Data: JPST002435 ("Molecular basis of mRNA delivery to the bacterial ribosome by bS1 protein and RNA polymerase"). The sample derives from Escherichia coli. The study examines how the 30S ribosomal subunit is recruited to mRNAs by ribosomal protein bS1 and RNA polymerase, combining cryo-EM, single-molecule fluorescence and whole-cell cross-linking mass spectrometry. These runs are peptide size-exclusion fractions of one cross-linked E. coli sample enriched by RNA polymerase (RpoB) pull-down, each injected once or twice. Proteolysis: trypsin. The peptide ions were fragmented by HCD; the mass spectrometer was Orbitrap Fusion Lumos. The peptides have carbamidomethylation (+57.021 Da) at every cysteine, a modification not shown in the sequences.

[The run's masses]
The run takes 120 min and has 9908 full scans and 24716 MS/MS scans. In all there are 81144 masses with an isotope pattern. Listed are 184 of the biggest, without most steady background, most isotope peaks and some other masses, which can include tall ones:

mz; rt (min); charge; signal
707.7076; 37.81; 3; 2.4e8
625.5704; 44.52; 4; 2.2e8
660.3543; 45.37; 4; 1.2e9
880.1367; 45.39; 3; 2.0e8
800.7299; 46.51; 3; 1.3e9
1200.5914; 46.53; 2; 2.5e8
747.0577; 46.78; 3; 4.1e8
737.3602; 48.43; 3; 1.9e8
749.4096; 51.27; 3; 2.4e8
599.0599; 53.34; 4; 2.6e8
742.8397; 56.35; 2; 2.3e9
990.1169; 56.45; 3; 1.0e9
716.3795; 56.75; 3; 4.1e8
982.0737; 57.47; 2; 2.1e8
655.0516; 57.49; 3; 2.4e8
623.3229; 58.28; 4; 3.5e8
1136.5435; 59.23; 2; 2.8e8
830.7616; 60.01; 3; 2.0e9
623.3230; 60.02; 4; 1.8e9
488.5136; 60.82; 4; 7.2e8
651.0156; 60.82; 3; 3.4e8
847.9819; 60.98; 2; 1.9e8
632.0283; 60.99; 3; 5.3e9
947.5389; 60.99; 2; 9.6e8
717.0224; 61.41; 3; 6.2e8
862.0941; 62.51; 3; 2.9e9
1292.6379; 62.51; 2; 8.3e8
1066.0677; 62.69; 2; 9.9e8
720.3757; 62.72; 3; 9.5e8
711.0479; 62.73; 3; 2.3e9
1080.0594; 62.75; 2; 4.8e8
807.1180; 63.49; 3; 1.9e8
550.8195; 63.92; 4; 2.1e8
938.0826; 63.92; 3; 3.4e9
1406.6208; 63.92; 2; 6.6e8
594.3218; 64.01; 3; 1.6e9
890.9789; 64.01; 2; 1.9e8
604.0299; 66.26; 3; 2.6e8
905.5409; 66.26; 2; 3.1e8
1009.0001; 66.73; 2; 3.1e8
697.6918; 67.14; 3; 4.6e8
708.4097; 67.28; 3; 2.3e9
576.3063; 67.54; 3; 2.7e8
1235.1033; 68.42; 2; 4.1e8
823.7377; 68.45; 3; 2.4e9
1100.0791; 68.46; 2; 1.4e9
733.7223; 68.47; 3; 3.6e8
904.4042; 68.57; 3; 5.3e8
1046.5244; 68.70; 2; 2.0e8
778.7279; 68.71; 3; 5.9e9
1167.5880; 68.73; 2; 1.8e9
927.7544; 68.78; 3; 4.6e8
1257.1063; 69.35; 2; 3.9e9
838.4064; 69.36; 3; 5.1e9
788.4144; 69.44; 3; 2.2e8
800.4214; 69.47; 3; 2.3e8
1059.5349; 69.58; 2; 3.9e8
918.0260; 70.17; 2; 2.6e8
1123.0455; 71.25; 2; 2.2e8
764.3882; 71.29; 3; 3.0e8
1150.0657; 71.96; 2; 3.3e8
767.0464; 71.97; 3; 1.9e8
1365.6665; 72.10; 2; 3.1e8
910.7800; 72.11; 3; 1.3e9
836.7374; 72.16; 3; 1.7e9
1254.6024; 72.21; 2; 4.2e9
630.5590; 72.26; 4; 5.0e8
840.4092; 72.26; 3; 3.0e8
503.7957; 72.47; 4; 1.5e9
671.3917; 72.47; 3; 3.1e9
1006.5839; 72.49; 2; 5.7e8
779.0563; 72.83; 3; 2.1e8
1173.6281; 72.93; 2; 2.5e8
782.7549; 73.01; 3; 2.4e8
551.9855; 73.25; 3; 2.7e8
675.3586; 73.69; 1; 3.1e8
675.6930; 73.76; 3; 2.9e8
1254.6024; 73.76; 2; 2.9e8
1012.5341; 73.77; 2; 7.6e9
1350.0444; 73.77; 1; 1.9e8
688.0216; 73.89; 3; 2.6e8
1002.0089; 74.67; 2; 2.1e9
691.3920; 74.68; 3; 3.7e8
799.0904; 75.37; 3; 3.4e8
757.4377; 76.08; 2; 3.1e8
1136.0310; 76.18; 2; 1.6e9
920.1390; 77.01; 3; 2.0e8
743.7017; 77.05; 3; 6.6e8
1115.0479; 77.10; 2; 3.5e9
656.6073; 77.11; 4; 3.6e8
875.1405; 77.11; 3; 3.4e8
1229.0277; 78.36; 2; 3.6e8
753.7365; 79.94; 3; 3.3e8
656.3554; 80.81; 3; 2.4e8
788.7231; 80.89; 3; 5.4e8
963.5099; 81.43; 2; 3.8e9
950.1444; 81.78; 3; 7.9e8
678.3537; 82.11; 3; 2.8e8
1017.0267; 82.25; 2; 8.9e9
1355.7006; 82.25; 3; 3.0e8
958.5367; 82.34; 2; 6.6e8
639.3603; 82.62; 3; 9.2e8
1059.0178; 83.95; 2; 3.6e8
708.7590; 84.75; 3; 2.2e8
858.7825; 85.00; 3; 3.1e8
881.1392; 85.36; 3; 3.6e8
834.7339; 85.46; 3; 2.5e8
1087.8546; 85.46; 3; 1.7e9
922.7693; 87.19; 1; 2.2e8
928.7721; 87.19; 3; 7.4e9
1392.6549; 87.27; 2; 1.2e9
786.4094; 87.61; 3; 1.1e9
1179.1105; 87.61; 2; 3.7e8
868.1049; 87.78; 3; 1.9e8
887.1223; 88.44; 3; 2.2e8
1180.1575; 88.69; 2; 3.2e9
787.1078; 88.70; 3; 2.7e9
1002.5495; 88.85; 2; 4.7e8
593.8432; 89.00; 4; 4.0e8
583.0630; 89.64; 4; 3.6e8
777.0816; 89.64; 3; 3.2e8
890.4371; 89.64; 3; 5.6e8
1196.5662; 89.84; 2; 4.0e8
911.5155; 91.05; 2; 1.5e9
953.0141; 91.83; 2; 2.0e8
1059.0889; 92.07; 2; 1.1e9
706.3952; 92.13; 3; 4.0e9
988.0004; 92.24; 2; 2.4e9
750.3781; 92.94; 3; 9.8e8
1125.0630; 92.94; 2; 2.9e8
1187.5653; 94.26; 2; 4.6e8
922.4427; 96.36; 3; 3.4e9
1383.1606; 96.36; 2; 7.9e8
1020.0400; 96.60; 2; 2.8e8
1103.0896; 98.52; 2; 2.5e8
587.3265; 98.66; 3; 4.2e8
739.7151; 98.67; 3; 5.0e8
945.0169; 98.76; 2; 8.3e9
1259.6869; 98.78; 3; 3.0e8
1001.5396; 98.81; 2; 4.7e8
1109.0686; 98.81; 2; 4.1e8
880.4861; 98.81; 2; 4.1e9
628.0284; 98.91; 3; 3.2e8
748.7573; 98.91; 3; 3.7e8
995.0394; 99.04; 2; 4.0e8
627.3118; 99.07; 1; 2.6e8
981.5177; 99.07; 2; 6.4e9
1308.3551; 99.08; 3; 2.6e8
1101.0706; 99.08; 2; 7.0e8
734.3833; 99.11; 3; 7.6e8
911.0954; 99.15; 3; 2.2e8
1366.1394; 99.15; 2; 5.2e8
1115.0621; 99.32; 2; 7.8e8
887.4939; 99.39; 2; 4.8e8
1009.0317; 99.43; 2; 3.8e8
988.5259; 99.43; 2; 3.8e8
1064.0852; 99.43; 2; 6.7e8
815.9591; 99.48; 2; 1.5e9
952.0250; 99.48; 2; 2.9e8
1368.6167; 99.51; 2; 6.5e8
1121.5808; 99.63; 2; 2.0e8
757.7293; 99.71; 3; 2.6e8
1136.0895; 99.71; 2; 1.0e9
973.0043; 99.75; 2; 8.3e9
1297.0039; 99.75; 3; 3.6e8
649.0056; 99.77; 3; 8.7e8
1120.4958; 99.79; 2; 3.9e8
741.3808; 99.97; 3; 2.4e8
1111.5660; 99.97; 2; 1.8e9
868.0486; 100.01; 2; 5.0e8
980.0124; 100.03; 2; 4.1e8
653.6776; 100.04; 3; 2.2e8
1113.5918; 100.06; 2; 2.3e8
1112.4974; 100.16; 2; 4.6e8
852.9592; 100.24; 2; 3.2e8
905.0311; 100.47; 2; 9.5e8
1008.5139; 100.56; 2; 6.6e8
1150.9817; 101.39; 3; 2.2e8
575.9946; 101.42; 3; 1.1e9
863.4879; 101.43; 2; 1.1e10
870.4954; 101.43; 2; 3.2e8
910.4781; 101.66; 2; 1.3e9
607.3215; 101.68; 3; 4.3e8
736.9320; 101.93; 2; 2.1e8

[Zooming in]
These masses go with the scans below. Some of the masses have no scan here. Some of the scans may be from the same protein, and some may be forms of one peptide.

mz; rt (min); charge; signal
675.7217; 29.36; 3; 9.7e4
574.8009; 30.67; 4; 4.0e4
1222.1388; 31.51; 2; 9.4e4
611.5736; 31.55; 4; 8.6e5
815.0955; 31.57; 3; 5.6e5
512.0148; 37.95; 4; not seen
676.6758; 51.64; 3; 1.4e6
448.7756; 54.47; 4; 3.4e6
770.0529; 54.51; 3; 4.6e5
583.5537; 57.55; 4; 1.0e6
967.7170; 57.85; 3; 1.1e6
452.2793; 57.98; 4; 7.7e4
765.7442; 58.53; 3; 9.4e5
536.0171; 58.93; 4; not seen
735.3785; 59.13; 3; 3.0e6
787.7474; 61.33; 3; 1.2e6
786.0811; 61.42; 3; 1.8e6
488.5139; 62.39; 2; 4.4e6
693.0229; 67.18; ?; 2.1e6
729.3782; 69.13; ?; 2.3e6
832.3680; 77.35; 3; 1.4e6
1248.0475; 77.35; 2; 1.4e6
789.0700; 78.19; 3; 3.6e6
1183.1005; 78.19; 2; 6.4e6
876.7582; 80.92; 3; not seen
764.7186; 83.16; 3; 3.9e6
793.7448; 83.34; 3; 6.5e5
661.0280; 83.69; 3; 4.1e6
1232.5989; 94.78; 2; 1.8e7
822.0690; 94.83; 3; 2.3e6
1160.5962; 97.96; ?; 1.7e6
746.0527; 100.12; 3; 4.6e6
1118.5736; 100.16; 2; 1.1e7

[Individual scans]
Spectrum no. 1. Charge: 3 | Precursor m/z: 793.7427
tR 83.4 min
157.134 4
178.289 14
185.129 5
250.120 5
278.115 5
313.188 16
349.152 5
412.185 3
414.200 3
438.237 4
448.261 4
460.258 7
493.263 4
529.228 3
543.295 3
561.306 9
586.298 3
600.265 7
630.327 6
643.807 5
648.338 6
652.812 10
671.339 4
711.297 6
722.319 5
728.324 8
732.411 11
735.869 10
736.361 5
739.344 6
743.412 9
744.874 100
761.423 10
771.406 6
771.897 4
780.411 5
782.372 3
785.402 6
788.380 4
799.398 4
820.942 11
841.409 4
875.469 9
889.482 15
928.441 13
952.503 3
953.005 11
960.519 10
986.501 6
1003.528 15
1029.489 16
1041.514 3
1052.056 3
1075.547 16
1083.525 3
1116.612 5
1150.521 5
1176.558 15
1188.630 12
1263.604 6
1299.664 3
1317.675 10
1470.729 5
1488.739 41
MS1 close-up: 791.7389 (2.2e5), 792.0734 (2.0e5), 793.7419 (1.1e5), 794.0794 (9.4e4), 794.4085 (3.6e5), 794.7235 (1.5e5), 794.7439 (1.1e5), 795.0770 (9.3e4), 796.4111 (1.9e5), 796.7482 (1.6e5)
Interpreted peaks: 250.120 (a2), 278.115 (b2), 349.152 (b3), 438.237 (y8(2+)), 448.261 (y4), 493.263 (y9-H2O(2+)), 722.319 (b7-NH3), 732.411 (y7), 739.344 (b7), 820.942 (y15(2+)), 875.469 (y8), 986.501 (y9-NH3), 1003.528 (y9), 1116.612 (y10), 1150.521 (b11), 1263.604 (b12)
Proposed peptide: NYAGYGLPQADLIQE[Methyl]GNIGLMK, probability 0.40; none of these, probability 0.60
Source protein: RNA polymerase sigma factor RpoH (rpoH, P0AGB5), if the peptide is right

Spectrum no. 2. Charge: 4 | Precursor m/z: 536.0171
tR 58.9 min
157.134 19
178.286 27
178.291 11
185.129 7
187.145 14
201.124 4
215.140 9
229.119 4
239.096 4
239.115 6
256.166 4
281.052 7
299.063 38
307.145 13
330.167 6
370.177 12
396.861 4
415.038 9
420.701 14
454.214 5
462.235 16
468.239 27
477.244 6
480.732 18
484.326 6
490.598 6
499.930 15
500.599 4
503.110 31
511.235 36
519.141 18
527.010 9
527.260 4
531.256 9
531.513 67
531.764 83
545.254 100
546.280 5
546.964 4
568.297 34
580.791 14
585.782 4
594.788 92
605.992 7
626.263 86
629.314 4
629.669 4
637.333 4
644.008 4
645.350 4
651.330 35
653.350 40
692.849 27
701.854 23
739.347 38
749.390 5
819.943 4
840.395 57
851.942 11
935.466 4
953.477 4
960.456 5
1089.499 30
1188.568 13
Interpreted peaks: 187.145 (int LT-CO), 201.124 (int EV-CO), 215.140 (int LT), 229.119 (int EV), 239.115 (b2), 307.145 (y2), 330.167 (int TLD), 370.177 (y6(2+)), 396.861 (b11(3+)), 420.701 (y7(2+)), 454.214 (y3), 462.235 (y16(4+)), 468.239 (b13(3+)), 477.244 (y8(2+)), 480.732 (b9(2+)), 511.235 (y4), 531.513 (prec-H2O(4+)), 531.764 (prec-NH3(4+)), 545.254 (b10(2+)), 546.280 (b5), 585.782 (b11-H2O(2+)), 594.788 (b11(2+)), 626.263 (y5), 645.350 (b6), 651.330 (b12(2+)), 692.849 (b13-H2O(2+)), 701.854 (b13(2+)), 739.347 (y6), 749.390 (b14-H2O(2+)), 840.395 (y7), 935.466 (y8-H2O), 953.477 (y8), 960.456 (b9), 1089.499 (b10), 1188.568 (b11)
Proposed peptide: THGLHVDAEEVLTLDGFCK, probability 0.99
Source protein: Exoribonuclease 2 (rnb, P30850)

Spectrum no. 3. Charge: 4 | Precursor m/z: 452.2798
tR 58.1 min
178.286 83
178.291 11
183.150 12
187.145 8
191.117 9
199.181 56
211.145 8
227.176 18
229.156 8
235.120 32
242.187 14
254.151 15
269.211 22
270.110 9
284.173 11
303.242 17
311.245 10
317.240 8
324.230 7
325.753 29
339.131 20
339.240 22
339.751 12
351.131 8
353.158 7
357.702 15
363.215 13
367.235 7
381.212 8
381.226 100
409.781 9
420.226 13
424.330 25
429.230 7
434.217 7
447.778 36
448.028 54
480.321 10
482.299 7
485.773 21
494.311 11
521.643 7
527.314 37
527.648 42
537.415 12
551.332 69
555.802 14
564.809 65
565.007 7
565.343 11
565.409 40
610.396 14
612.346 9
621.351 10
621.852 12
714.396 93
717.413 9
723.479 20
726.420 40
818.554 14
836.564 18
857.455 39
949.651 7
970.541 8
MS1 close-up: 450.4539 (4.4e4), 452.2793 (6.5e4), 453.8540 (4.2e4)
Interpreted peaks: 183.150 (int PL-CO), 191.117 (y3(2+)), 199.181 (a2), 211.145 (int PL), 227.176 (b2), 235.120 (int PH), 242.187 (int IK), 284.173 (y2), 324.230 (int PLL), 339.240 (int IKP), 339.751 (b6(2+)), 357.702 (y6(2+)), 363.215 (y3-H2O), 381.226 (y3), 409.781 (b8-H2O(2+)), 420.226 (y7-H2O(2+)), 429.230 (y7(2+)), 447.778 (prec-H2O(4+)), 448.028 (prec-H2O(4+) iso1), 482.299 (int PLLGT), 485.773 (y8(2+)), 494.311 (y4), 527.314 (y14(3+)), 527.648 (y14(3+) iso1), 537.415 (a5), 551.332 (y5), 555.802 (y10-H2O(2+)), 564.809 (y10(2+)), 565.007 (y15(3+)), 565.343 (y15(3+) iso1), 565.409 (b5), 612.346 (y11-H2O(2+)), 621.351 (y11(2+)), 621.852 (y11(2+) iso1), 714.396 (y6), 717.413 (y13-H2O(2+)), 726.420 (y13(2+)), 818.554 (b8-H2O), 836.564 (b8), 857.455 (y7), 949.651 (b9), 970.541 (y8)
Proposed peptide: LIKPLLGTLE[Methyl]YGLPHK, probability 0.90
Source protein: Mannitol-1-phosphate 5-dehydrogenase (mtlD, P09424)

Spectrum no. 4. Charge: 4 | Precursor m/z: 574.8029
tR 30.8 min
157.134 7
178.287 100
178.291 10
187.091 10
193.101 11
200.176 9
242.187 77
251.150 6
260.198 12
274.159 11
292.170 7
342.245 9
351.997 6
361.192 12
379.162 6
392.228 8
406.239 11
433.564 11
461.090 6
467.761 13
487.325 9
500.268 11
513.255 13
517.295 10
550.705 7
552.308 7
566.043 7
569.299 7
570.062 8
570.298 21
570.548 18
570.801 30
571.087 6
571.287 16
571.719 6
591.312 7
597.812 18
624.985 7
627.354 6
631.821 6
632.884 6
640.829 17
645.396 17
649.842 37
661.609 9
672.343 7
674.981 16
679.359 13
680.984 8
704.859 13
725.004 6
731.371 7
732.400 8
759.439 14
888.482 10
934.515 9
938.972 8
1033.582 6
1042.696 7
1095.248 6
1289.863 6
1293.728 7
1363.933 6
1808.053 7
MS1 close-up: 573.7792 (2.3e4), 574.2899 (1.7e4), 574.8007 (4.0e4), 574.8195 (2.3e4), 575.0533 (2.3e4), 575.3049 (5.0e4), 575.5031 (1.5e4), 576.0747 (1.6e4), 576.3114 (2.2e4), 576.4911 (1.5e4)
Interpreted peaks: 242.187 (y2-H2O), 251.150 (b2), 260.198 (y2), 467.761 (b8(2+)), 487.325 (y4), 513.255 (b13(3+)), 517.295 (b9(2+)), 570.298 (prec-H2O(4+)), 570.548 (prec-NH3(4+)), 570.801 (prec-NH3(4+) iso1), 631.821 (b11-H2O(2+)), 640.829 (b11(2+)), 645.396 (y6), 704.859 (b12(2+)), 759.439 (y7), 888.482 (y8), 934.515 (b8), 1033.582 (b9)
Proposed peptide: LHAVRDELVCSQENGTVQIK, probability 0.90
Source protein: Exoribonuclease 2 (rnb, P30850)

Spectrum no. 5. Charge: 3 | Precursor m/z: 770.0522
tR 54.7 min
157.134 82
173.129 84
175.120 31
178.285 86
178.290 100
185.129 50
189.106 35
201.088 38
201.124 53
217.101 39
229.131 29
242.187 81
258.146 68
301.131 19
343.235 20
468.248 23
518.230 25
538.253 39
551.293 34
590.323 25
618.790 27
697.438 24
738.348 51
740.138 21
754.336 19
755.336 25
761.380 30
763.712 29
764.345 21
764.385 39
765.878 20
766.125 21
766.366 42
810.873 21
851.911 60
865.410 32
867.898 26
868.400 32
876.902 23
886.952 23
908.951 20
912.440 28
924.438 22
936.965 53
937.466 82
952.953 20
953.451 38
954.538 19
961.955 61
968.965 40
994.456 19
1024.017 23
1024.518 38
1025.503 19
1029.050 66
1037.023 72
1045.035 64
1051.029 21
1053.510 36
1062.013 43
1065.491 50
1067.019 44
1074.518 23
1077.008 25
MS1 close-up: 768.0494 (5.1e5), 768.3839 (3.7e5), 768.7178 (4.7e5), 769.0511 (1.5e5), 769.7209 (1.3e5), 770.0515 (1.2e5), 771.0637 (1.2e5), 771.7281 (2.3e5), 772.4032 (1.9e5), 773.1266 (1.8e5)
Interpreted peaks: 175.120 (y1), 551.293 (b9(2+)), 697.438 (b6), 765.878 (b14(2+)), 865.410 (y7), 886.952 (b16(2+)), 954.538 (b8), 994.456 (y8), 1065.491 (y9)
Proposed peptide: RVQSILQEM[Oxidation]AAAESEIMETR, probability 0.90
Source protein: Uncharacterized HTH-type transcriptional regulator YafC (yafC, P30864)

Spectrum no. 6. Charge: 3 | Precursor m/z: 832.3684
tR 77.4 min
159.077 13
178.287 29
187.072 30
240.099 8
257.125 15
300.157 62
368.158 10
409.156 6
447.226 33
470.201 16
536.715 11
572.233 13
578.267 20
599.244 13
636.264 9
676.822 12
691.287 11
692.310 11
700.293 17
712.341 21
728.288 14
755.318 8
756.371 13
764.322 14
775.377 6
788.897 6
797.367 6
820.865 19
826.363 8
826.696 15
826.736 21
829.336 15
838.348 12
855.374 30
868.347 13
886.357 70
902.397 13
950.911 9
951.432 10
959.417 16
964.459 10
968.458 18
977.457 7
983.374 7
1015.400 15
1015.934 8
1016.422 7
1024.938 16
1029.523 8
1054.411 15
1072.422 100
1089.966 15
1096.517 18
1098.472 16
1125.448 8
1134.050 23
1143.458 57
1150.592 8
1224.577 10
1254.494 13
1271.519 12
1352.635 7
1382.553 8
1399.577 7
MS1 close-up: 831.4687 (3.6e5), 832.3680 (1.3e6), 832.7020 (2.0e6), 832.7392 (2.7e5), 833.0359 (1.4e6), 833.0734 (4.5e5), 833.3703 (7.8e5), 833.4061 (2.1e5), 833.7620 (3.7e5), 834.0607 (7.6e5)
Interpreted peaks: 159.077 (a2), 187.072 (b2), 257.125 (int QQ), 300.157 (b3), 409.156 (int MNY), 447.226 (b4), 470.201 (y4), 536.715 (y10(2+)), 572.233 (y11(2+)), 578.267 (b5), 599.244 (y5), 636.264 (y12(2+)), 691.287 (y13-H2O(2+)), 692.310 (b6), 700.293 (y13(2+)), 728.288 (y6), 755.318 (y14-H2O(2+)), 764.322 (y14(2+)), 820.865 (y15(2+)), 826.363 (prec-H2O(3+)), 826.696 (prec-NH3(3+)), 829.336 (y7), 838.348 (b7-NH3), 855.374 (b7), 868.347 (y8-H2O), 886.357 (y8), 902.397 (y16(2+)), 950.911 (y17-NH3(2+)), 951.432 (b8-NH3), 959.417 (y17(2+)), 968.458 (b8), 1015.400 (y9), 1015.934 (y18-H2O(2+)), 1016.422 (y18-NH3(2+)), 1024.938 (y18(2+)), 1054.411 (y10-H2O), 1072.422 (y10), 1089.966 (y19-NH3(2+)), 1096.517 (b9), 1098.472 (y19(2+)), 1125.448 (y11-H2O), 1143.458 (y11), 1224.577 (b10), 1254.494 (y12-NH3), 1271.519 (y12), 1352.635 (b11), 1382.553 (y13-NH3), 1399.577 (y13)
Proposed peptide: DALFMNYLQQQAGEGTEEHQDA, probability 0.99
Source protein: Protein-export protein SecB (secB, P0AG88)

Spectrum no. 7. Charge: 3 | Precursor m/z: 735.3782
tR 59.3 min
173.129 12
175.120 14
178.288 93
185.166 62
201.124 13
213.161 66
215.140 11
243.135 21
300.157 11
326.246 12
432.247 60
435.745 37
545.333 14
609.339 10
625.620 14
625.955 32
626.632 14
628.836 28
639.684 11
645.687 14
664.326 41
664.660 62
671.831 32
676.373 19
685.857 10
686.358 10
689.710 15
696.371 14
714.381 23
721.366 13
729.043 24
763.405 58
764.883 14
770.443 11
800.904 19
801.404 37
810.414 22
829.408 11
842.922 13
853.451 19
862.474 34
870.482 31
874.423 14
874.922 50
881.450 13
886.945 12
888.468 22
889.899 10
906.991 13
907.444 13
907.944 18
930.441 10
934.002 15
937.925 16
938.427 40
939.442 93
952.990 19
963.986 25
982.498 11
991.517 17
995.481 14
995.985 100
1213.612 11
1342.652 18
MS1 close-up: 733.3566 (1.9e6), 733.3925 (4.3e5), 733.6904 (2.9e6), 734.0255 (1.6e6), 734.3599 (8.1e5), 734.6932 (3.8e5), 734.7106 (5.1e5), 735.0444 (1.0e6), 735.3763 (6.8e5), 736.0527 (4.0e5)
Interpreted peaks: 300.157 (b3), 432.247 (y4), 545.333 (y5), 671.831 (b14(2+)), 676.373 (y6), 721.366 (b15(2+)), 763.405 (y7), 764.883 (b16(2+)), 862.474 (y8), 886.945 (b18(2+)), 888.468 (y18(2+)), 952.990 (y19(2+)), 991.517 (y9), 1213.612 (b13), 1342.652 (b14)
Proposed peptide: DALEAAGLKADSAEVSMIPSTK, probability 0.90
Source protein: Probable transcriptional regulatory protein YebC (yebC, P67176)

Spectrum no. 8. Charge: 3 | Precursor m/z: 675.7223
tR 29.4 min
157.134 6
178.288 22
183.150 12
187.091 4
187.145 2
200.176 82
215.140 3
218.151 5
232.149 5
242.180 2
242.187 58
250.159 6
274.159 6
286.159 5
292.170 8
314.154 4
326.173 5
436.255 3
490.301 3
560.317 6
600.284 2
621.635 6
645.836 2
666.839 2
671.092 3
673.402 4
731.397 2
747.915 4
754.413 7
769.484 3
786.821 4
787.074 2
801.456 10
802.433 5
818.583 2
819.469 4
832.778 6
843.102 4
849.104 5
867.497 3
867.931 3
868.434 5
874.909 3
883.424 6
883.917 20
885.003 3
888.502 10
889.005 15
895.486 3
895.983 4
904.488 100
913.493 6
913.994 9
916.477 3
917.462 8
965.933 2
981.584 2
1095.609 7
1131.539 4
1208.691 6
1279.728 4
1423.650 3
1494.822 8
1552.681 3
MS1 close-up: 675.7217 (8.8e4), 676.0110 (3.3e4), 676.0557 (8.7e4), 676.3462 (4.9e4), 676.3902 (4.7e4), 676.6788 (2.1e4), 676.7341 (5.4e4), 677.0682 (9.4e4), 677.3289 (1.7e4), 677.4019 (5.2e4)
Interpreted peaks: none
Proposed peptide: none found

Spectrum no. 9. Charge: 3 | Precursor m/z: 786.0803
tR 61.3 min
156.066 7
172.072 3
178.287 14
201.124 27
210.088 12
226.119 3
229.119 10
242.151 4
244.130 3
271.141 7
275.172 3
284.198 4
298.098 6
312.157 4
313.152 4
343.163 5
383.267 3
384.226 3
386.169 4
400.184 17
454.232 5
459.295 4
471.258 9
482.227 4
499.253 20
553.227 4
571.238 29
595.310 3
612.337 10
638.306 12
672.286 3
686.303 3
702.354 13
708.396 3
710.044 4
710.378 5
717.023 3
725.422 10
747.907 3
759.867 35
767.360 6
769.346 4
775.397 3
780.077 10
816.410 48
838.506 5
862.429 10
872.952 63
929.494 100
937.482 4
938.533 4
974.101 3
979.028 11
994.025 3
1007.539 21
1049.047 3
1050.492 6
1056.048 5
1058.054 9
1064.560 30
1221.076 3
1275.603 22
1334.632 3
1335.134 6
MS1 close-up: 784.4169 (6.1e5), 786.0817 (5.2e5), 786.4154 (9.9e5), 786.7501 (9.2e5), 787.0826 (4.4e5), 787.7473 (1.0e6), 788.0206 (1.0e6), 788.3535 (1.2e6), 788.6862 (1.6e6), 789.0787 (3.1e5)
Interpreted peaks: 172.072 (int NG), 201.124 (a2), 226.119 (int PQ), 229.119 (b2), 242.151 (int LQ), 244.130 (int DK), 271.141 (int NGV), 275.172 (y2), 343.163 (b3), 383.267 (int GVLL), 384.226 (int INGV), 400.184 (b4), 459.295 (y4), 471.258 (a5), 482.227 (b5-NH3), 499.253 (b5), 595.310 (b6-NH3), 612.337 (b6), 638.306 (y12(2+)), 702.354 (y13(2+)), 708.396 (b7-NH3), 710.044 (y20(3+)), 710.378 (y20(3+) iso1), 725.422 (b7), 747.907 (b14(2+)), 759.867 (y14(2+)), 775.397 (y7), 780.077 (prec-H2O(3+)), 816.410 (y15(2+)), 838.506 (b8), 862.429 (y8), 872.952 (y16(2+)), 929.494 (y17(2+)), 979.028 (y18(2+)), 1007.539 (y19(2+)), 1050.492 (y10), 1056.048 (y20-NH3(2+)), 1064.560 (y20(2+)), 1275.603 (y12)
Proposed peptide: DINGVLLLDKPQGMSSNDALQK, probability 0.99
Source protein: tRNA pseudouridine synthase B (truB, P60342)

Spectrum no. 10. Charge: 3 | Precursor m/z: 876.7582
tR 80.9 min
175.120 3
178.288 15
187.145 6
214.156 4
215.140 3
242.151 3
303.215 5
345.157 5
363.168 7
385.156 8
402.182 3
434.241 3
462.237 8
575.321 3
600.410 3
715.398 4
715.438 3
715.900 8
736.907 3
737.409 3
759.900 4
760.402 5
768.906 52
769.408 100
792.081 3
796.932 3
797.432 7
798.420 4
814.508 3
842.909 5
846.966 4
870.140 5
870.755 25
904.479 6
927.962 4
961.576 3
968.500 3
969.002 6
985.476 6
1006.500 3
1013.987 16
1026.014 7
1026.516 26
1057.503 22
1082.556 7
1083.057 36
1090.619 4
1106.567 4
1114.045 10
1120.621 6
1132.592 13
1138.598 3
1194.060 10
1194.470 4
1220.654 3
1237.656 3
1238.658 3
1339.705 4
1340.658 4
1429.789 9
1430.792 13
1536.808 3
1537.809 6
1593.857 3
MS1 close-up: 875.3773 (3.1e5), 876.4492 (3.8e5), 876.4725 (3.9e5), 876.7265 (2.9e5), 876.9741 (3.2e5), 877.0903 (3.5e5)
Interpreted peaks: 175.120 (y1), 214.156 (a2), 242.151 (b2), 385.156 (b3-NH3), 402.182 (b3), 842.909 (y14(2+)), 870.755 (prec-H2O(3+)), 927.962 (y16(2+)), 985.476 (y17(2+)), 1013.987 (y18(2+)), 1057.503 (y19(2+)), 1114.045 (y20(2+)), 1138.598 (y9), 1194.060 (y21(2+)), 1340.658 (y11)
Proposed peptide: QLCLSGN[Deamidated]GIACLSDYMIDKEIAR, probability 0.90
Source protein: Uncharacterized HTH-type transcriptional regulator YafC (yafC, P30864)

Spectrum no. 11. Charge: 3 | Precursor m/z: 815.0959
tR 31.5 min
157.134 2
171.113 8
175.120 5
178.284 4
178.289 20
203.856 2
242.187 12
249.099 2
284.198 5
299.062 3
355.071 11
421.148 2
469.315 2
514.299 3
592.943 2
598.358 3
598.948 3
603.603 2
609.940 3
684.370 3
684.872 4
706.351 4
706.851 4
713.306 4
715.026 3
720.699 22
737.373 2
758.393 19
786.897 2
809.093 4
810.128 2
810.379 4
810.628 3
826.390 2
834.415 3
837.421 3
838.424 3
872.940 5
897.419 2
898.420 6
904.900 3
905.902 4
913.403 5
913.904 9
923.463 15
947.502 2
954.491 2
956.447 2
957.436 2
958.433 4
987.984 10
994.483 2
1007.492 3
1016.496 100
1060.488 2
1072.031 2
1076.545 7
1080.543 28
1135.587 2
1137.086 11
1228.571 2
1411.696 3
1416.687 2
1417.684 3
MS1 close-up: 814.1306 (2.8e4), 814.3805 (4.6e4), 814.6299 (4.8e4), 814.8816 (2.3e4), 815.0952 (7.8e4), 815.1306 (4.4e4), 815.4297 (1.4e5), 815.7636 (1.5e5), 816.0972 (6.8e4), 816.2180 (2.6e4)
Interpreted peaks: 171.113 (b2), 175.120 (y1), 242.187 (int IK), 284.198 (b3), 469.315 (b5), 514.299 (b10(2+)), 598.358 (b6), 684.370 (b13(2+)), 684.872 (b13(2+) iso1), 720.699 (y19(3+)), 758.393 (y20(3+)), 786.897 (y13(2+)), 809.093 (prec-H2O(3+)), 834.415 (y7), 837.421 (y14(2+)), 872.940 (y15(2+)), 923.463 (y16(2+)), 947.502 (y8), 987.984 (y17(2+)), 1007.492 (y18-H2O(2+)), 1016.496 (y18(2+)), 1072.031 (y19-NH3(2+)), 1076.545 (y9), 1080.543 (y19(2+)), 1137.086 (y20(2+)), 1416.687 (y12), 1417.684 (y12 iso1)
Proposed peptide: AVIKGETATRPQDEITVQMAER, probability 0.99
Source protein: Exoribonuclease 2 (rnb, P30850)

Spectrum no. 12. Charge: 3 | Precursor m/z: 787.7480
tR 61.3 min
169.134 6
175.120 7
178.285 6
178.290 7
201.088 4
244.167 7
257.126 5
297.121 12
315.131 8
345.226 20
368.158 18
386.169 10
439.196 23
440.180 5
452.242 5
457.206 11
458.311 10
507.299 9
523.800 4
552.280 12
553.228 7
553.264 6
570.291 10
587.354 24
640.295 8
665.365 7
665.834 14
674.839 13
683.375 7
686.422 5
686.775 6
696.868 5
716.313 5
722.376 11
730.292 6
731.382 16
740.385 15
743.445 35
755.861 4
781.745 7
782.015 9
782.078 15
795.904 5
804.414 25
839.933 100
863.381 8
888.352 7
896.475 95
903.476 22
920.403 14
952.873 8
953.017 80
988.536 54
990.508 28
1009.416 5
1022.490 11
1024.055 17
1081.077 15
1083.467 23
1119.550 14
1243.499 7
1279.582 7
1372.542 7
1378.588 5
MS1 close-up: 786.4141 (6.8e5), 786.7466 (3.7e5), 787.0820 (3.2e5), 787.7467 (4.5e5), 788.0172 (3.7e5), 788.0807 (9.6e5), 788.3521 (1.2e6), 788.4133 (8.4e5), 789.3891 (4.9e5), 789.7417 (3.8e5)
Interpreted peaks: 175.120 (y1), 201.088 (b2), 257.126 (int ANA), 297.121 (b3-H2O), 315.131 (b3), 368.158 (b4-H2O), 386.169 (b4), 439.196 (b5-H2O), 440.180 (b5-NH3), 457.206 (b5), 507.299 (y9(2+)), 552.280 (b6-H2O), 553.264 (b6-NH3), 570.291 (b6), 665.365 (b7-H2O), 683.375 (b7), 696.868 (y12(2+)), 731.382 (y13-H2O(2+)), 740.385 (y13(2+)), 781.745 (prec-H2O(3+)), 782.078 (prec-NH3(3+)), 795.904 (y14-NH3(2+)), 804.414 (y14(2+)), 839.933 (y15(2+)), 896.475 (y16(2+)), 953.017 (y17(2+)), 988.536 (y18(2+)), 1024.055 (y19(2+)), 1081.077 (y20(2+))
Proposed peptide: EANAALIAQSYTDSLTGLPNRR, probability 0.99
Source protein: Diguanylate cyclase DgcP (dgcP, P76245)
Another precursor seems to contribute: KVEDEDFGYCESCGVEIGIR [z=3] - 345.226 (y3), 458.311 (y4), 587.354 (y5), 686.422 (y6), 716.313 (b6), 743.445 (y7), 863.381 (b7), 903.476 (y8), 920.403 (b8), 990.508 (y9), 1083.467 (b9), 1119.550 (y10), 1243.499 (b10), 1279.582 (y11), 1372.542 (b11)

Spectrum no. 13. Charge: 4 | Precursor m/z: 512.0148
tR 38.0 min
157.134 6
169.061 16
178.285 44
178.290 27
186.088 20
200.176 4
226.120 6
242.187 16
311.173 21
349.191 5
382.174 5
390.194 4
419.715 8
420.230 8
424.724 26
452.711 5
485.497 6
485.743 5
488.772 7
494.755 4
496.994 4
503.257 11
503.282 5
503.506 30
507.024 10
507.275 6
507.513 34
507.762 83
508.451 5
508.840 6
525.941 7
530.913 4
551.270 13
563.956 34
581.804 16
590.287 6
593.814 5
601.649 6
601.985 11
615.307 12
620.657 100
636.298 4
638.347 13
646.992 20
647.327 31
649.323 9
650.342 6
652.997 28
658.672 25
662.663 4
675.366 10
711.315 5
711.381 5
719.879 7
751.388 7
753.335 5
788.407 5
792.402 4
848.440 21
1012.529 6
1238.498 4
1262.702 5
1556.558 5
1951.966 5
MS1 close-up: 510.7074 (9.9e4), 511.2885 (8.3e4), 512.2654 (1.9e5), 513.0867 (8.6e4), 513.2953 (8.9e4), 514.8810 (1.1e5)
Interpreted peaks: 169.061 (b2-NH3), 186.088 (b2), 349.191 (y3), 420.230 (y4), 424.724 (y8(2+)), 488.772 (y9(2+)), 507.513 (prec-H2O(4+)), 507.762 (prec-NH3(4+)), 525.941 (y14(3+)), 551.270 (y5), 563.956 (y15(3+)), 581.804 (y11(2+)), 601.649 (y16(3+)), 601.985 (y16(3+) iso1), 620.657 (y17(3+)), 638.347 (y12(2+)), 650.342 (y6), 658.672 (y18(3+)), 719.879 (y13(2+)), 751.388 (y7), 753.335 (b7-NH3), 788.407 (y14(2+)), 848.440 (y8)
Proposed peptide: ANGLNHYLADKPTVMAAMK, probability 0.99
Source protein: 7-cyano-7-deazaguanine synthase (queC, Q8XE52)

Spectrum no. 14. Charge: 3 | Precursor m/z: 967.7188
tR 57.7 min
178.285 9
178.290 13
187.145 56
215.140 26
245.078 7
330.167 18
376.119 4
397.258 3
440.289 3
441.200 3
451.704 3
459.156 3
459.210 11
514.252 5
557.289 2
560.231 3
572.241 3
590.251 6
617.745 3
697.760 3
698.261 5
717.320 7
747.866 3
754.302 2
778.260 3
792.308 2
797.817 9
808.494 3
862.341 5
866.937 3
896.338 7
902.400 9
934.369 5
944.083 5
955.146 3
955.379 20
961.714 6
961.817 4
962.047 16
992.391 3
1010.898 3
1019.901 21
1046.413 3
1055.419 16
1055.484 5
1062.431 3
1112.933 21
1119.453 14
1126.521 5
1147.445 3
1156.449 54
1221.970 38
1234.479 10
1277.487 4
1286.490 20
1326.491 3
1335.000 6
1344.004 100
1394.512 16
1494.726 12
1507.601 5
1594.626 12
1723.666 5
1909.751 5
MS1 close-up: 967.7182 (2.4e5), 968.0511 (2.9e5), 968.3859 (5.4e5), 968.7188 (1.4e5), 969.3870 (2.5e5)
Interpreted peaks: 187.145 (a2), 215.140 (b2), 245.078 (int DE), 330.167 (b3), 376.119 (int DEM), 397.258 (y3), 441.200 (b4-H2O), 451.704 (y7(2+)), 459.210 (b4), 557.289 (y4), 560.231 (y9(2+)), 572.241 (b5-H2O), 590.251 (b5), 617.745 (y10(2+)), 697.760 (y11(2+)), 698.261 (y11(2+) iso1), 717.320 (y5), 754.302 (y12(2+)), 792.308 (b7), 797.817 (y13(2+)), 862.341 (y14(2+)), 896.338 (y22(3+)), 902.400 (y7), 955.379 (y15(2+)), 961.714 (prec-H2O(3+)), 962.047 (prec-NH3(3+)), 992.391 (b9), 1010.898 (y16-H2O(2+)), 1019.901 (y16(2+)), 1046.413 (y17-H2O(2+)), 1055.419 (y17(2+)), 1062.431 (y8), 1112.933 (y18(2+)), 1119.453 (y9), 1147.445 (y19-H2O(2+)), 1156.449 (y19(2+)), 1221.970 (y20(2+)), 1234.479 (y10), 1277.487 (y21-H2O(2+)), 1286.490 (y21(2+)), 1335.000 (y22-H2O(2+)), 1344.004 (y22(2+)), 1394.512 (y11), 1594.626 (y13), 1723.666 (y14), 1909.751 (y15)
Proposed peptide: TLDEMSDAEWESLCDGCGQCCLHK, probability 0.99
Source protein: UPF0260 protein YcgN (ycgN, Q8XDL7)

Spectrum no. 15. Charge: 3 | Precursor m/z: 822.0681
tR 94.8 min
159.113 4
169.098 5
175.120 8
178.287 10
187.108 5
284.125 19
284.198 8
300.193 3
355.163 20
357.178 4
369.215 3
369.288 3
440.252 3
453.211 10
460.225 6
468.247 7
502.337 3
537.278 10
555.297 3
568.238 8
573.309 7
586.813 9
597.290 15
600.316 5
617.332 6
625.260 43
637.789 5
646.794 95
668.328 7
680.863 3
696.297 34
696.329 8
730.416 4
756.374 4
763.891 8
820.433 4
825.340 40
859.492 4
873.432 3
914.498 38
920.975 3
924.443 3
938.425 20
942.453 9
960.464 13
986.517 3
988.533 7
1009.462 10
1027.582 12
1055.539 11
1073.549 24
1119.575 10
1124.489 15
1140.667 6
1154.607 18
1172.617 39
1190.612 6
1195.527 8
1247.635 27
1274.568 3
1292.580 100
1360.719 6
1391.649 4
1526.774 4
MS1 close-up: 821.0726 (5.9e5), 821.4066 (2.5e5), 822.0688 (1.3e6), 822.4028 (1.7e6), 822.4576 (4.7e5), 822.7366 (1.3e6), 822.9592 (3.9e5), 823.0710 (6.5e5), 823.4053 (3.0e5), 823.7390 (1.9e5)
Interpreted peaks: 159.113 (a2), 169.098 (b2-H2O), 175.120 (y1), 187.108 (b2), 284.125 (int PAD), 300.193 (b3), 355.163 (int PADA), 453.211 (y3), 460.225 (b4), 468.247 (int PADAL), 555.297 (b5-H2O), 568.238 (y4), 573.309 (b5), 597.290 (int PADALE), 625.260 (y5), 637.789 (y12-H2O(2+)), 646.794 (y12(2+)), 696.297 (y6), 696.329 (y13(2+)), 756.374 (b8-H2O), 825.340 (y7), 938.425 (y8), 942.453 (b9-H2O), 960.464 (b9), 1009.462 (y9), 1055.539 (b10-H2O), 1073.549 (b10), 1124.489 (y10), 1154.607 (b11-H2O), 1172.617 (b11), 1195.527 (y11), 1274.568 (y12-H2O), 1292.580 (y12), 1391.649 (y13), 1526.774 (b15)
Proposed peptide: SVLCIGGSWLVPADALEAGDYDR, probability 0.99
Source protein: KHG/KDPG aldolase (eda, P0A957)

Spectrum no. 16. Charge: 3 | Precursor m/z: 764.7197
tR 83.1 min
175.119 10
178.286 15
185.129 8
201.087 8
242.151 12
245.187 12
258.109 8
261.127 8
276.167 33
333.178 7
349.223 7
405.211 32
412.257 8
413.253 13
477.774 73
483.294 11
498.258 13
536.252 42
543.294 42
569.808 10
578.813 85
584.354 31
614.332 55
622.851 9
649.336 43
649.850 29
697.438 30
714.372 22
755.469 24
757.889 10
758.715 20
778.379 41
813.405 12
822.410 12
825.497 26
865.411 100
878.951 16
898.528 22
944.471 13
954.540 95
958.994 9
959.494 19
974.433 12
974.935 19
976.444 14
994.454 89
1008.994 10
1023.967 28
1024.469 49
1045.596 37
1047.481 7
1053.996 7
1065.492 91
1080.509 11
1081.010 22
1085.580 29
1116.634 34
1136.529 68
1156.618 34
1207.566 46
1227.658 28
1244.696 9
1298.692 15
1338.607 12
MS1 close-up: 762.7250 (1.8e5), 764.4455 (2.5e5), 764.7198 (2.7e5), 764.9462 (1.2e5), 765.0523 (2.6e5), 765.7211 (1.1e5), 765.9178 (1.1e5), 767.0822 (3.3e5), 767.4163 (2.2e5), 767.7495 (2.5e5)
Against scan 5, this peptide measures about 16.00 Da lighter. Recurring here: scan 5's b6, b8, y1, y7, y8 and y9. Moved by the same mass, divided by the ion's charge: scan 5's b9(2+) to 543.294, b14(2+) to 757.889, b16(2+) to 878.951.
Interpreted peaks: 175.119 (y1), 201.087 (int AE), 242.151 (int LQ), 258.109 (int QE), 276.167 (y2), 349.223 (b6(2+)), 405.211 (y3), 413.253 (b7(2+)), 477.774 (b8(2+)), 536.252 (y4), 543.294 (b9(2+)), 569.808 (b10-H2O(2+)), 578.813 (b10(2+)), 584.354 (b5), 614.332 (b11(2+)), 649.336 (y5), 649.850 (b12(2+)), 697.438 (b6), 714.372 (b13(2+)), 757.889 (b14(2+)), 758.715 (prec-H2O(3+)), 778.379 (y6), 813.405 (b15-H2O(2+)), 822.410 (b15(2+)), 825.497 (b7), 865.411 (y7), 878.951 (b16(2+)), 944.471 (b17(2+)), 954.540 (b8), 976.444 (y8-H2O), 994.454 (y8), 1008.994 (b18(2+)), 1047.481 (y9-H2O), 1065.492 (y9), 1085.580 (b9), 1136.529 (y10), 1156.618 (b10), 1207.566 (y11), 1227.658 (b11), 1298.692 (b12), 1338.607 (y12)
Proposed peptide: RVQSILQEMAAAESEIMETR, probability 0.99
Source protein: Uncharacterized HTH-type transcriptional regulator YafC (yafC, P30864)

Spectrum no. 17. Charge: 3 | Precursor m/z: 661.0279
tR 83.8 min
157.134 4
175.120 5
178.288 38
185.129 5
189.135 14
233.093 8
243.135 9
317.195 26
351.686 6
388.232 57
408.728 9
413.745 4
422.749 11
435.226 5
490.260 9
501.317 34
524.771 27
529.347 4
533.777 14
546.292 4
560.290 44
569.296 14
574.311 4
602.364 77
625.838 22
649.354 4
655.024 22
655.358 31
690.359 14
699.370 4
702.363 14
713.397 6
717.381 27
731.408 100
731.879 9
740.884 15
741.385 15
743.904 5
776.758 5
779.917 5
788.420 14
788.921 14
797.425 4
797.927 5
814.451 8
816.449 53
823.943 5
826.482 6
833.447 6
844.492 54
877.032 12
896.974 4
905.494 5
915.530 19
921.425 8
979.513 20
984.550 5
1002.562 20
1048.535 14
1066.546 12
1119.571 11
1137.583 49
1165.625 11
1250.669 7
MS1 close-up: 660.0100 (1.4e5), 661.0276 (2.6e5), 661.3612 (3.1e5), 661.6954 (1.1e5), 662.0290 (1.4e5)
Interpreted peaks: 157.134 (int AI-CO), 185.129 (int AI), 524.771 (b10-H2O(2+)), 533.777 (b10(2+)), 560.290 (b11-H2O(2+)), 569.296 (b11(2+)), 625.838 (b12(2+)), 655.024 (prec-H2O(3+)), 655.358 (prec-NH3(3+)), 1048.535 (b10-H2O), 1066.546 (b10), 1119.571 (b11-H2O), 1137.583 (b11), 1250.669 (b12)
Proposed peptide: MIHPGSSLDKAINNTRVK, probability 0.40; none of these, probability 0.60
Source protein: Toxin B (toxB, A0A0H3JC22), if the peptide is right

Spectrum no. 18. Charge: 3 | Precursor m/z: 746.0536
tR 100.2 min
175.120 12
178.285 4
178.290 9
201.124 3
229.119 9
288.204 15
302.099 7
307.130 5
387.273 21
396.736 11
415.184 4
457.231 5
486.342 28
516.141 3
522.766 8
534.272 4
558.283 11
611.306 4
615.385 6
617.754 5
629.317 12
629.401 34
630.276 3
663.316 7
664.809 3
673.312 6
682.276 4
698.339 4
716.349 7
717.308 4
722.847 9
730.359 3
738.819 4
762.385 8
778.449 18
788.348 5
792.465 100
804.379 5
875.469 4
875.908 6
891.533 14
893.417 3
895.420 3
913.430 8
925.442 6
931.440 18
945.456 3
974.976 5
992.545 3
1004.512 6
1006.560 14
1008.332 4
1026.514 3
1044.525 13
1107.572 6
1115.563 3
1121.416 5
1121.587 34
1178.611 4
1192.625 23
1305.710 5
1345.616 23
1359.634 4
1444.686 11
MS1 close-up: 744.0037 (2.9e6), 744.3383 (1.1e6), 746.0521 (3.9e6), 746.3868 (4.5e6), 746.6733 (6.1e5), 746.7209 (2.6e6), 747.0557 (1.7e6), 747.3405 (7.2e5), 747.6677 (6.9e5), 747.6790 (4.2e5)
Interpreted peaks: 175.120 (y1), 201.124 (a2), 229.119 (b2), 288.204 (y2), 302.099 (int ADD), 307.130 (int YE[Methyl]), 387.273 (y3), 396.736 (y6(2+)), 415.184 (int LADD), 457.231 (b4), 486.342 (y4), 558.283 (b5), 611.306 (b6-H2O), 629.317 (b6), 629.401 (y5), 698.339 (b7-H2O), 716.349 (b7), 792.465 (y6), 891.533 (y7), 913.430 (b9-H2O), 931.440 (b9), 1004.512 (y18(2+)), 1006.560 (y8), 1026.514 (b10-H2O), 1044.525 (b10), 1115.563 (b11), 1121.587 (y9), 1192.625 (y10), 1305.710 (y11), 1345.616 (b13), 1444.686 (b14)
Proposed peptide: LDLDTASSQLADDVYE[Methyl]VVLR, probability 0.90
Source protein: Protein-export protein SecB (secB, P0AG88)

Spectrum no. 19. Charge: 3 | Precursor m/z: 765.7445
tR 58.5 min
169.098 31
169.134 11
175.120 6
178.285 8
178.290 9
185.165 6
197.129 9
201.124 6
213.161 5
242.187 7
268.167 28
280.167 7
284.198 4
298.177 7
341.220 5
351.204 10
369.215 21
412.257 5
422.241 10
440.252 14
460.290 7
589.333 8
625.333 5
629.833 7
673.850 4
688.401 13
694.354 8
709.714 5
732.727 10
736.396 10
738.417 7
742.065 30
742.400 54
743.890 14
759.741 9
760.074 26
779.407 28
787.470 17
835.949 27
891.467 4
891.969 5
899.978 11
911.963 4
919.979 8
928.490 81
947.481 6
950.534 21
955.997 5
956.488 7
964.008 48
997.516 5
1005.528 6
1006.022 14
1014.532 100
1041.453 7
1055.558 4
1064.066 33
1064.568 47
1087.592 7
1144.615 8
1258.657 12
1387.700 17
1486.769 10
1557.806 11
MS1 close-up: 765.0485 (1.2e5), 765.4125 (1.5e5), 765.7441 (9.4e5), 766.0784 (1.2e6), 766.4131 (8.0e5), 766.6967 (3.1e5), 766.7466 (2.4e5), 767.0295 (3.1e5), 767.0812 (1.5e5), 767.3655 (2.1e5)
Interpreted peaks: 169.098 (b2), 169.134 (int PV-CO), 175.120 (y1), 197.129 (int PV), 201.124 (int VT), 268.167 (b3), 280.167 (int PVT-H2O), 284.198 (int LAV), 298.177 (int PVT), 341.220 (a4), 351.204 (b4-H2O), 369.215 (b4), 412.257 (a5), 422.241 (b5-H2O), 440.252 (b5), 460.290 (y4), 589.333 (y5), 625.333 (b7), 629.833 (y11(2+)), 688.401 (y6), 694.354 (y12(2+)), 709.714 (y20(3+)), 738.417 (b8), 742.065 (y21(3+)), 742.400 (y21(3+) iso1), 743.890 (y13(2+)), 759.741 (prec-H2O(3+)), 760.074 (prec-NH3(3+)), 779.407 (y14(2+)), 787.470 (y7), 835.949 (y15(2+)), 891.467 (y16-NH3(2+)), 891.969 (y16-NH3(2+) iso1), 899.978 (y16(2+)), 919.979 (y17-NH3(2+)), 928.490 (y17(2+)), 950.534 (y8), 964.008 (y18(2+)), 1005.528 (y19-H2O(2+)), 1006.022 (y19-NH3(2+)), 1014.532 (y19(2+)), 1055.558 (y20-NH3(2+)), 1064.066 (y20(2+)), 1064.568 (y20(2+) iso1), 1087.592 (y9), 1144.615 (y10), 1258.657 (y11), 1387.700 (y12), 1486.769 (y13), 1557.806 (y14)
Proposed peptide: APVTAGQLAVENGHYVVETLAR, probability 0.99
Source protein: 4-hydroxythreonine-4-phosphate dehydrogenase (pdxA, P19624)

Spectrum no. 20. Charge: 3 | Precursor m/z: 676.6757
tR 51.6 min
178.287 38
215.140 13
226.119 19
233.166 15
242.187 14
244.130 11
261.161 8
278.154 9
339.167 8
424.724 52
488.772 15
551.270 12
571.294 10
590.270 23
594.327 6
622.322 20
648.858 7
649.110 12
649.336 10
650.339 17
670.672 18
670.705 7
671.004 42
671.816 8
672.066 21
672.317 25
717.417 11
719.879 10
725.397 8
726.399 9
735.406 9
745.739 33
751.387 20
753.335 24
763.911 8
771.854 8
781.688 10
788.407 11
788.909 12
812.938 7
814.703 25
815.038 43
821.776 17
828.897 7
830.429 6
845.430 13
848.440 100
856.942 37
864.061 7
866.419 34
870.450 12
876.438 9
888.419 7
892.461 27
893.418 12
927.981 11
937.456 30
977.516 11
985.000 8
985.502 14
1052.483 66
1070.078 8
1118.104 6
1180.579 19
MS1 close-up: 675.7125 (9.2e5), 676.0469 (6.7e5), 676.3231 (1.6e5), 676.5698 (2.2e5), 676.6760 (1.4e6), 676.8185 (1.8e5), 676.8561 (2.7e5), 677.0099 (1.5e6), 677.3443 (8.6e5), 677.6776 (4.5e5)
Against scan 13, this peptide measures about 17.02 Da lighter. Shared peaks include that scan's y5, y6, y7, y8, y8(2+), y9(2+), y13(2+) and y14(2+).
Interpreted peaks: 244.130 (int DK), 278.154 (y2), 339.167 (b4), 424.724 (y8(2+)), 488.772 (y9(2+)), 551.270 (y5), 571.294 (int PTVMAA), 590.270 (b6), 650.339 (y6), 670.672 (prec-H2O(3+)), 671.004 (prec-NH3(3+)), 719.879 (y13(2+)), 751.387 (y7), 753.335 (b7), 788.407 (y14(2+)), 788.909 (y14(2+) iso1), 830.429 (y8-H2O), 845.430 (y15(2+)), 848.440 (y8), 866.419 (b8), 937.456 (b9), 1052.483 (b10), 1180.579 (b11)
Proposed peptide: AN[Ammonia-loss]GLNHYLADKPTVMAAMK, probability 0.70; none of these, probability 0.30
Source protein: 7-cyano-7-deazaguanine synthase (queC, Q8XE52), if the peptide is right

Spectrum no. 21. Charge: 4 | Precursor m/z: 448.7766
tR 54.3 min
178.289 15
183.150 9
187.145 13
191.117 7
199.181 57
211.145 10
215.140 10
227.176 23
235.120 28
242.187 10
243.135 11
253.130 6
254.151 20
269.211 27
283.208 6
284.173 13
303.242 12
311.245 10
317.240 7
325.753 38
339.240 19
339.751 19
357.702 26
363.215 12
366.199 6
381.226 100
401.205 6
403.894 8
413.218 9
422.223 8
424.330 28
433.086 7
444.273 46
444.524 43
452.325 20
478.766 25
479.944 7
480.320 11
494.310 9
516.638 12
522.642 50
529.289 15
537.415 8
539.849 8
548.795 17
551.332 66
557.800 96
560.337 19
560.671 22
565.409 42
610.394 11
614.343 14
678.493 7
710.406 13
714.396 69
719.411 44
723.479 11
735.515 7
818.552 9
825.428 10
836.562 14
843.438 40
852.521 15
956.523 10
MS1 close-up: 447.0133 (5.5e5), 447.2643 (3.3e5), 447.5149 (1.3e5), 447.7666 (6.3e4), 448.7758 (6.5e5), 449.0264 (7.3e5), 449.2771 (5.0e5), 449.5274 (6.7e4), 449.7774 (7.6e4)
Compared with scan 3, the neutral mass is about 14.01 Da lighter. Recurring here: that scan's b8, y2, y3, y3(2+), y4, y5, y6 and y6(2+). Moved by the same mass, divided by the ion's charge: scan 3's y7 to 843.438, y7(2+) to 422.223, y8 to 956.523, y8(2+) to 478.766, y10(2+) to 557.800.
Interpreted peaks: 183.150 (int PL-CO), 187.145 (int TL-CO), 191.117 (y3(2+)), 199.181 (a2), 211.145 (int PL), 215.140 (int TL), 227.176 (b2), 235.120 (int PH), 242.187 (int IK), 243.135 (int LE), 283.208 (b5(2+)), 284.173 (y2), 339.240 (int IKP), 339.751 (b6(2+)), 357.702 (y6(2+)), 363.215 (y3-H2O), 381.226 (y3), 401.205 (int GTLE), 413.218 (y7-H2O(2+)), 422.223 (y7(2+)), 424.330 (a4), 444.273 (prec-H2O(4+)), 444.524 (prec-NH3(4+)), 452.325 (b4), 478.766 (y8(2+)), 479.944 (y13(3+)), 494.310 (y4), 522.642 (y14(3+)), 529.289 (y9(2+)), 537.415 (a5), 539.849 (b10(2+)), 548.795 (y10-H2O(2+)), 551.332 (y5), 557.800 (y10(2+)), 560.337 (y15(3+)), 560.671 (y15(3+) iso1), 565.409 (b5), 614.343 (y11(2+)), 678.493 (b6), 710.406 (y13-H2O(2+)), 714.396 (y6), 719.411 (y13(2+)), 735.515 (b7), 818.552 (b8-H2O), 825.428 (y7-H2O), 836.562 (b8), 843.438 (y7), 956.523 (y8)
Proposed peptide: LIKPLLGTLEYGLPHK, probability 0.99
Source protein: Mannitol-1-phosphate 5-dehydrogenase (mtlD, P09424)

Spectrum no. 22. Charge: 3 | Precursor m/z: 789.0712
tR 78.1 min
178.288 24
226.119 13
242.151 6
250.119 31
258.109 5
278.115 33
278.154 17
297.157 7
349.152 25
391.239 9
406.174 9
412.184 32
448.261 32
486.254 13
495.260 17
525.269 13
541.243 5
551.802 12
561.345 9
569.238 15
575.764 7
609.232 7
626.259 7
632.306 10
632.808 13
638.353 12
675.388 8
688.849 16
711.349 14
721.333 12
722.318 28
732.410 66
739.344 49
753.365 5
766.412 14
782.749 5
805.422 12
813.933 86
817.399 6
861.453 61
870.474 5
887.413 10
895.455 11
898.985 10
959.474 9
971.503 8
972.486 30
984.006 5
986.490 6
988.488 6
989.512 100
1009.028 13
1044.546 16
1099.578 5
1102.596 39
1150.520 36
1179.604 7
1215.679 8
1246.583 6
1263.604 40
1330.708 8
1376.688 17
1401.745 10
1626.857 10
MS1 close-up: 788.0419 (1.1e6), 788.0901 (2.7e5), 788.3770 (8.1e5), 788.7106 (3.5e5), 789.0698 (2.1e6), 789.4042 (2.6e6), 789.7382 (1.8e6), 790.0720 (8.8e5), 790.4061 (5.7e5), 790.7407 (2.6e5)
Interpreted peaks: 226.119 (int PQ), 242.151 (int IQ), 250.119 (a2), 258.109 (int QE), 278.115 (b2), 278.154 (y2), 297.157 (int PQA), 349.152 (b3), 391.239 (y3), 406.174 (b4), 412.184 (int PQAD), 448.261 (y4), 486.254 (y9-H2O(2+)), 495.260 (y9(2+)), 525.269 (int PQADL), 541.243 (a5), 551.802 (y10(2+)), 561.345 (y5), 569.238 (b5), 609.232 (b6-NH3), 626.259 (b6), 638.353 (int PQADLI), 675.388 (y6), 711.349 (a7), 721.333 (b7-H2O), 722.318 (b7-NH3), 732.410 (y7), 739.344 (b7), 805.422 (y15-NH3(2+)), 813.933 (y15(2+)), 861.453 (y8), 870.474 (y16(2+)), 898.985 (y17(2+)), 971.503 (y9-H2O), 972.486 (y9-NH3), 989.512 (y9), 1009.028 (y19(2+)), 1044.546 (y20(2+)), 1102.596 (y10), 1150.520 (b11), 1215.679 (y11), 1246.583 (b12-NH3), 1263.604 (b12), 1330.708 (y12), 1376.688 (b13), 1401.745 (y13), 1626.857 (y15)
Proposed peptide: NYAGYGLPQADLIQEGNIGLMK, probability 0.99
Source protein: RNA polymerase sigma factor RpoH (rpoH, P0AGB5)

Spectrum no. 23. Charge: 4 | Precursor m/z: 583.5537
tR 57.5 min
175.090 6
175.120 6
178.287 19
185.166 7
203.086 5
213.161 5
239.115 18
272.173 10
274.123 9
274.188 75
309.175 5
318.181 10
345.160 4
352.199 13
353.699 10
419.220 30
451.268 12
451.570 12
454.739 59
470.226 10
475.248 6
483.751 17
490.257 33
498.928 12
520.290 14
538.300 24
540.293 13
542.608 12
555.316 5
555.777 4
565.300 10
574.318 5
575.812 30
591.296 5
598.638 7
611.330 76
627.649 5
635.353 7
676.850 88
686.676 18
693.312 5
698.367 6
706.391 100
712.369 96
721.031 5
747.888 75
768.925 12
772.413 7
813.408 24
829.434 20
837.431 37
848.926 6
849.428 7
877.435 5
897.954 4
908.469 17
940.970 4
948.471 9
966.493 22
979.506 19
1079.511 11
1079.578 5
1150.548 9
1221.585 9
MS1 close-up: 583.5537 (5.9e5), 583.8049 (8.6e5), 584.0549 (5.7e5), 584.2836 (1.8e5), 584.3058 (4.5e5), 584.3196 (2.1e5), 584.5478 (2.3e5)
Interpreted peaks: 274.123 (int MAA), 318.181 (y5(2+)), 353.699 (y6(2+)), 419.220 (y7(2+)), 498.928 (b14(3+)), 542.608 (b15(3+)), 635.353 (y5), 706.391 (y6), 747.888 (b14(2+)), 772.413 (y14-H2O(2+)), 813.408 (b15(2+)), 837.431 (y7), 848.926 (b16(2+)), 849.428 (b16(2+) iso1), 979.506 (y17-H2O(2+))
Proposed peptide: ANGLNHYLADKPTVMAAM[Oxidation]K[Methyl]QK, probability 0.35; none of these, probability 0.65
Source protein: 7-cyano-7-deazaguanine synthase (queC, Q8XE52), if the peptide is right

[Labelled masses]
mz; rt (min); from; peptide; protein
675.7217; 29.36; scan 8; no label; -
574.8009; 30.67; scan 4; LHAVRDELVCSQENGTVQIK; rnb
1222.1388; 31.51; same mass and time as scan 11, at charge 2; AVIKGETATRPQDEITVQMAER; rnb
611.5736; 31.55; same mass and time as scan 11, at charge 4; AVIKGETATRPQDEITVQMAER; rnb
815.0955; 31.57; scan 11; AVIKGETATRPQDEITVQMAER; rnb
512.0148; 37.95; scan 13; ANGLNHYLADKPTVMAAMK; queC
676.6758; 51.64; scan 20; AN[Ammonia-loss]GLNHYLADKPTVMAAMK (uncertain); queC, if the peptide is right
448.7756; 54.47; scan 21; LIKPLLGTLEYGLPHK; mtlD
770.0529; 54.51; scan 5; RVQSILQEM[Oxidation]AAAESEIMETR; yafC
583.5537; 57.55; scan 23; ANGLNHYLADKPTVMAAM[Oxidation]K[Methyl]QK (only a guess); queC, if the peptide is right
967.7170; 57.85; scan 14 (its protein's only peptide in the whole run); TLDEMSDAEWESLCDGCGQCCLHK; ycgN (rests on one peptide)
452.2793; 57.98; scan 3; LIKPLLGTLE[Methyl]YGLPHK; mtlD
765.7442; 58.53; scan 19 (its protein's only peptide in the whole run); APVTAGQLAVENGHYVVETLAR; pdxA (rests on one peptide)
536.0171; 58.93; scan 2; THGLHVDAEEVLTLDGFCK; rnb
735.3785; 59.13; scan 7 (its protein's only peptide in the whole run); DALEAAGLKADSAEVSMIPSTK; yebC (rests on one peptide)
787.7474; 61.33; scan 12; EANAALIAQSYTDSLTGLPNRR; dgcP
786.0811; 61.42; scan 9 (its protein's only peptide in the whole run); DINGVLLLDKPQGMSSNDALQK; truB (rests on one peptide)
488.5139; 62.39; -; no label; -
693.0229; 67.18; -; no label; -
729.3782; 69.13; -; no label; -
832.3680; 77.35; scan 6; DALFMNYLQQQAGEGTEEHQDA; secB
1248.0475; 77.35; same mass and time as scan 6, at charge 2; DALFMNYLQQQAGEGTEEHQDA; secB
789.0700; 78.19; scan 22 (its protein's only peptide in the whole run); NYAGYGLPQADLIQEGNIGLMK; rpoH (rests on one peptide)
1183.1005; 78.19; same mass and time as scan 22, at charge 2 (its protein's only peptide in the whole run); NYAGYGLPQADLIQEGNIGLMK; rpoH (rests on one peptide)
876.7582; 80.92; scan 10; QLCLSGN[Deamidated]GIACLSDYMIDKEIAR; yafC
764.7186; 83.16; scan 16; RVQSILQEMAAAESEIMETR; yafC
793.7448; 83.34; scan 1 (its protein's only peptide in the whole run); NYAGYGLPQADLIQE[Methyl]GNIGLMK (only a guess); rpoH, if the peptide is right (rests on one peptide)
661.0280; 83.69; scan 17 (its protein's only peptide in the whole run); MIHPGSSLDKAINNTRVK (only a guess); toxB, if the peptide is right (rests on one peptide)
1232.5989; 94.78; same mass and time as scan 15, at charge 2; SVLCIGGSWLVPADALEAGDYDR; eda
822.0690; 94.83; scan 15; SVLCIGGSWLVPADALEAGDYDR; eda
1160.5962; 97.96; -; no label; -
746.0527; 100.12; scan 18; LDLDTASSQLADDVYE[Methyl]VVLR; secB
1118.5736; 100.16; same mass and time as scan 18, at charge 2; LDLDTASSQLADDVYE[Methyl]VVLR; secB

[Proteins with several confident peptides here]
- Scans 2, 4 and 11: 3 peptides of Exoribonuclease 2 (rnb, P30850). These scans cover residues 433-451, 513-534 and 594-613 of its 644 residues.
- Scans 5, 10 and 16: 2 peptides of Uncharacterized HTH-type transcriptional regulator YafC (yafC, P30864). These scans cover residues 69-88 and 228-250 of its 304 residues.
- Scans 6 and 18: 2 peptides of Protein-export protein SecB (secB, P0AG88). These scans cover residues 42-61 and 134-155 of its 155 residues.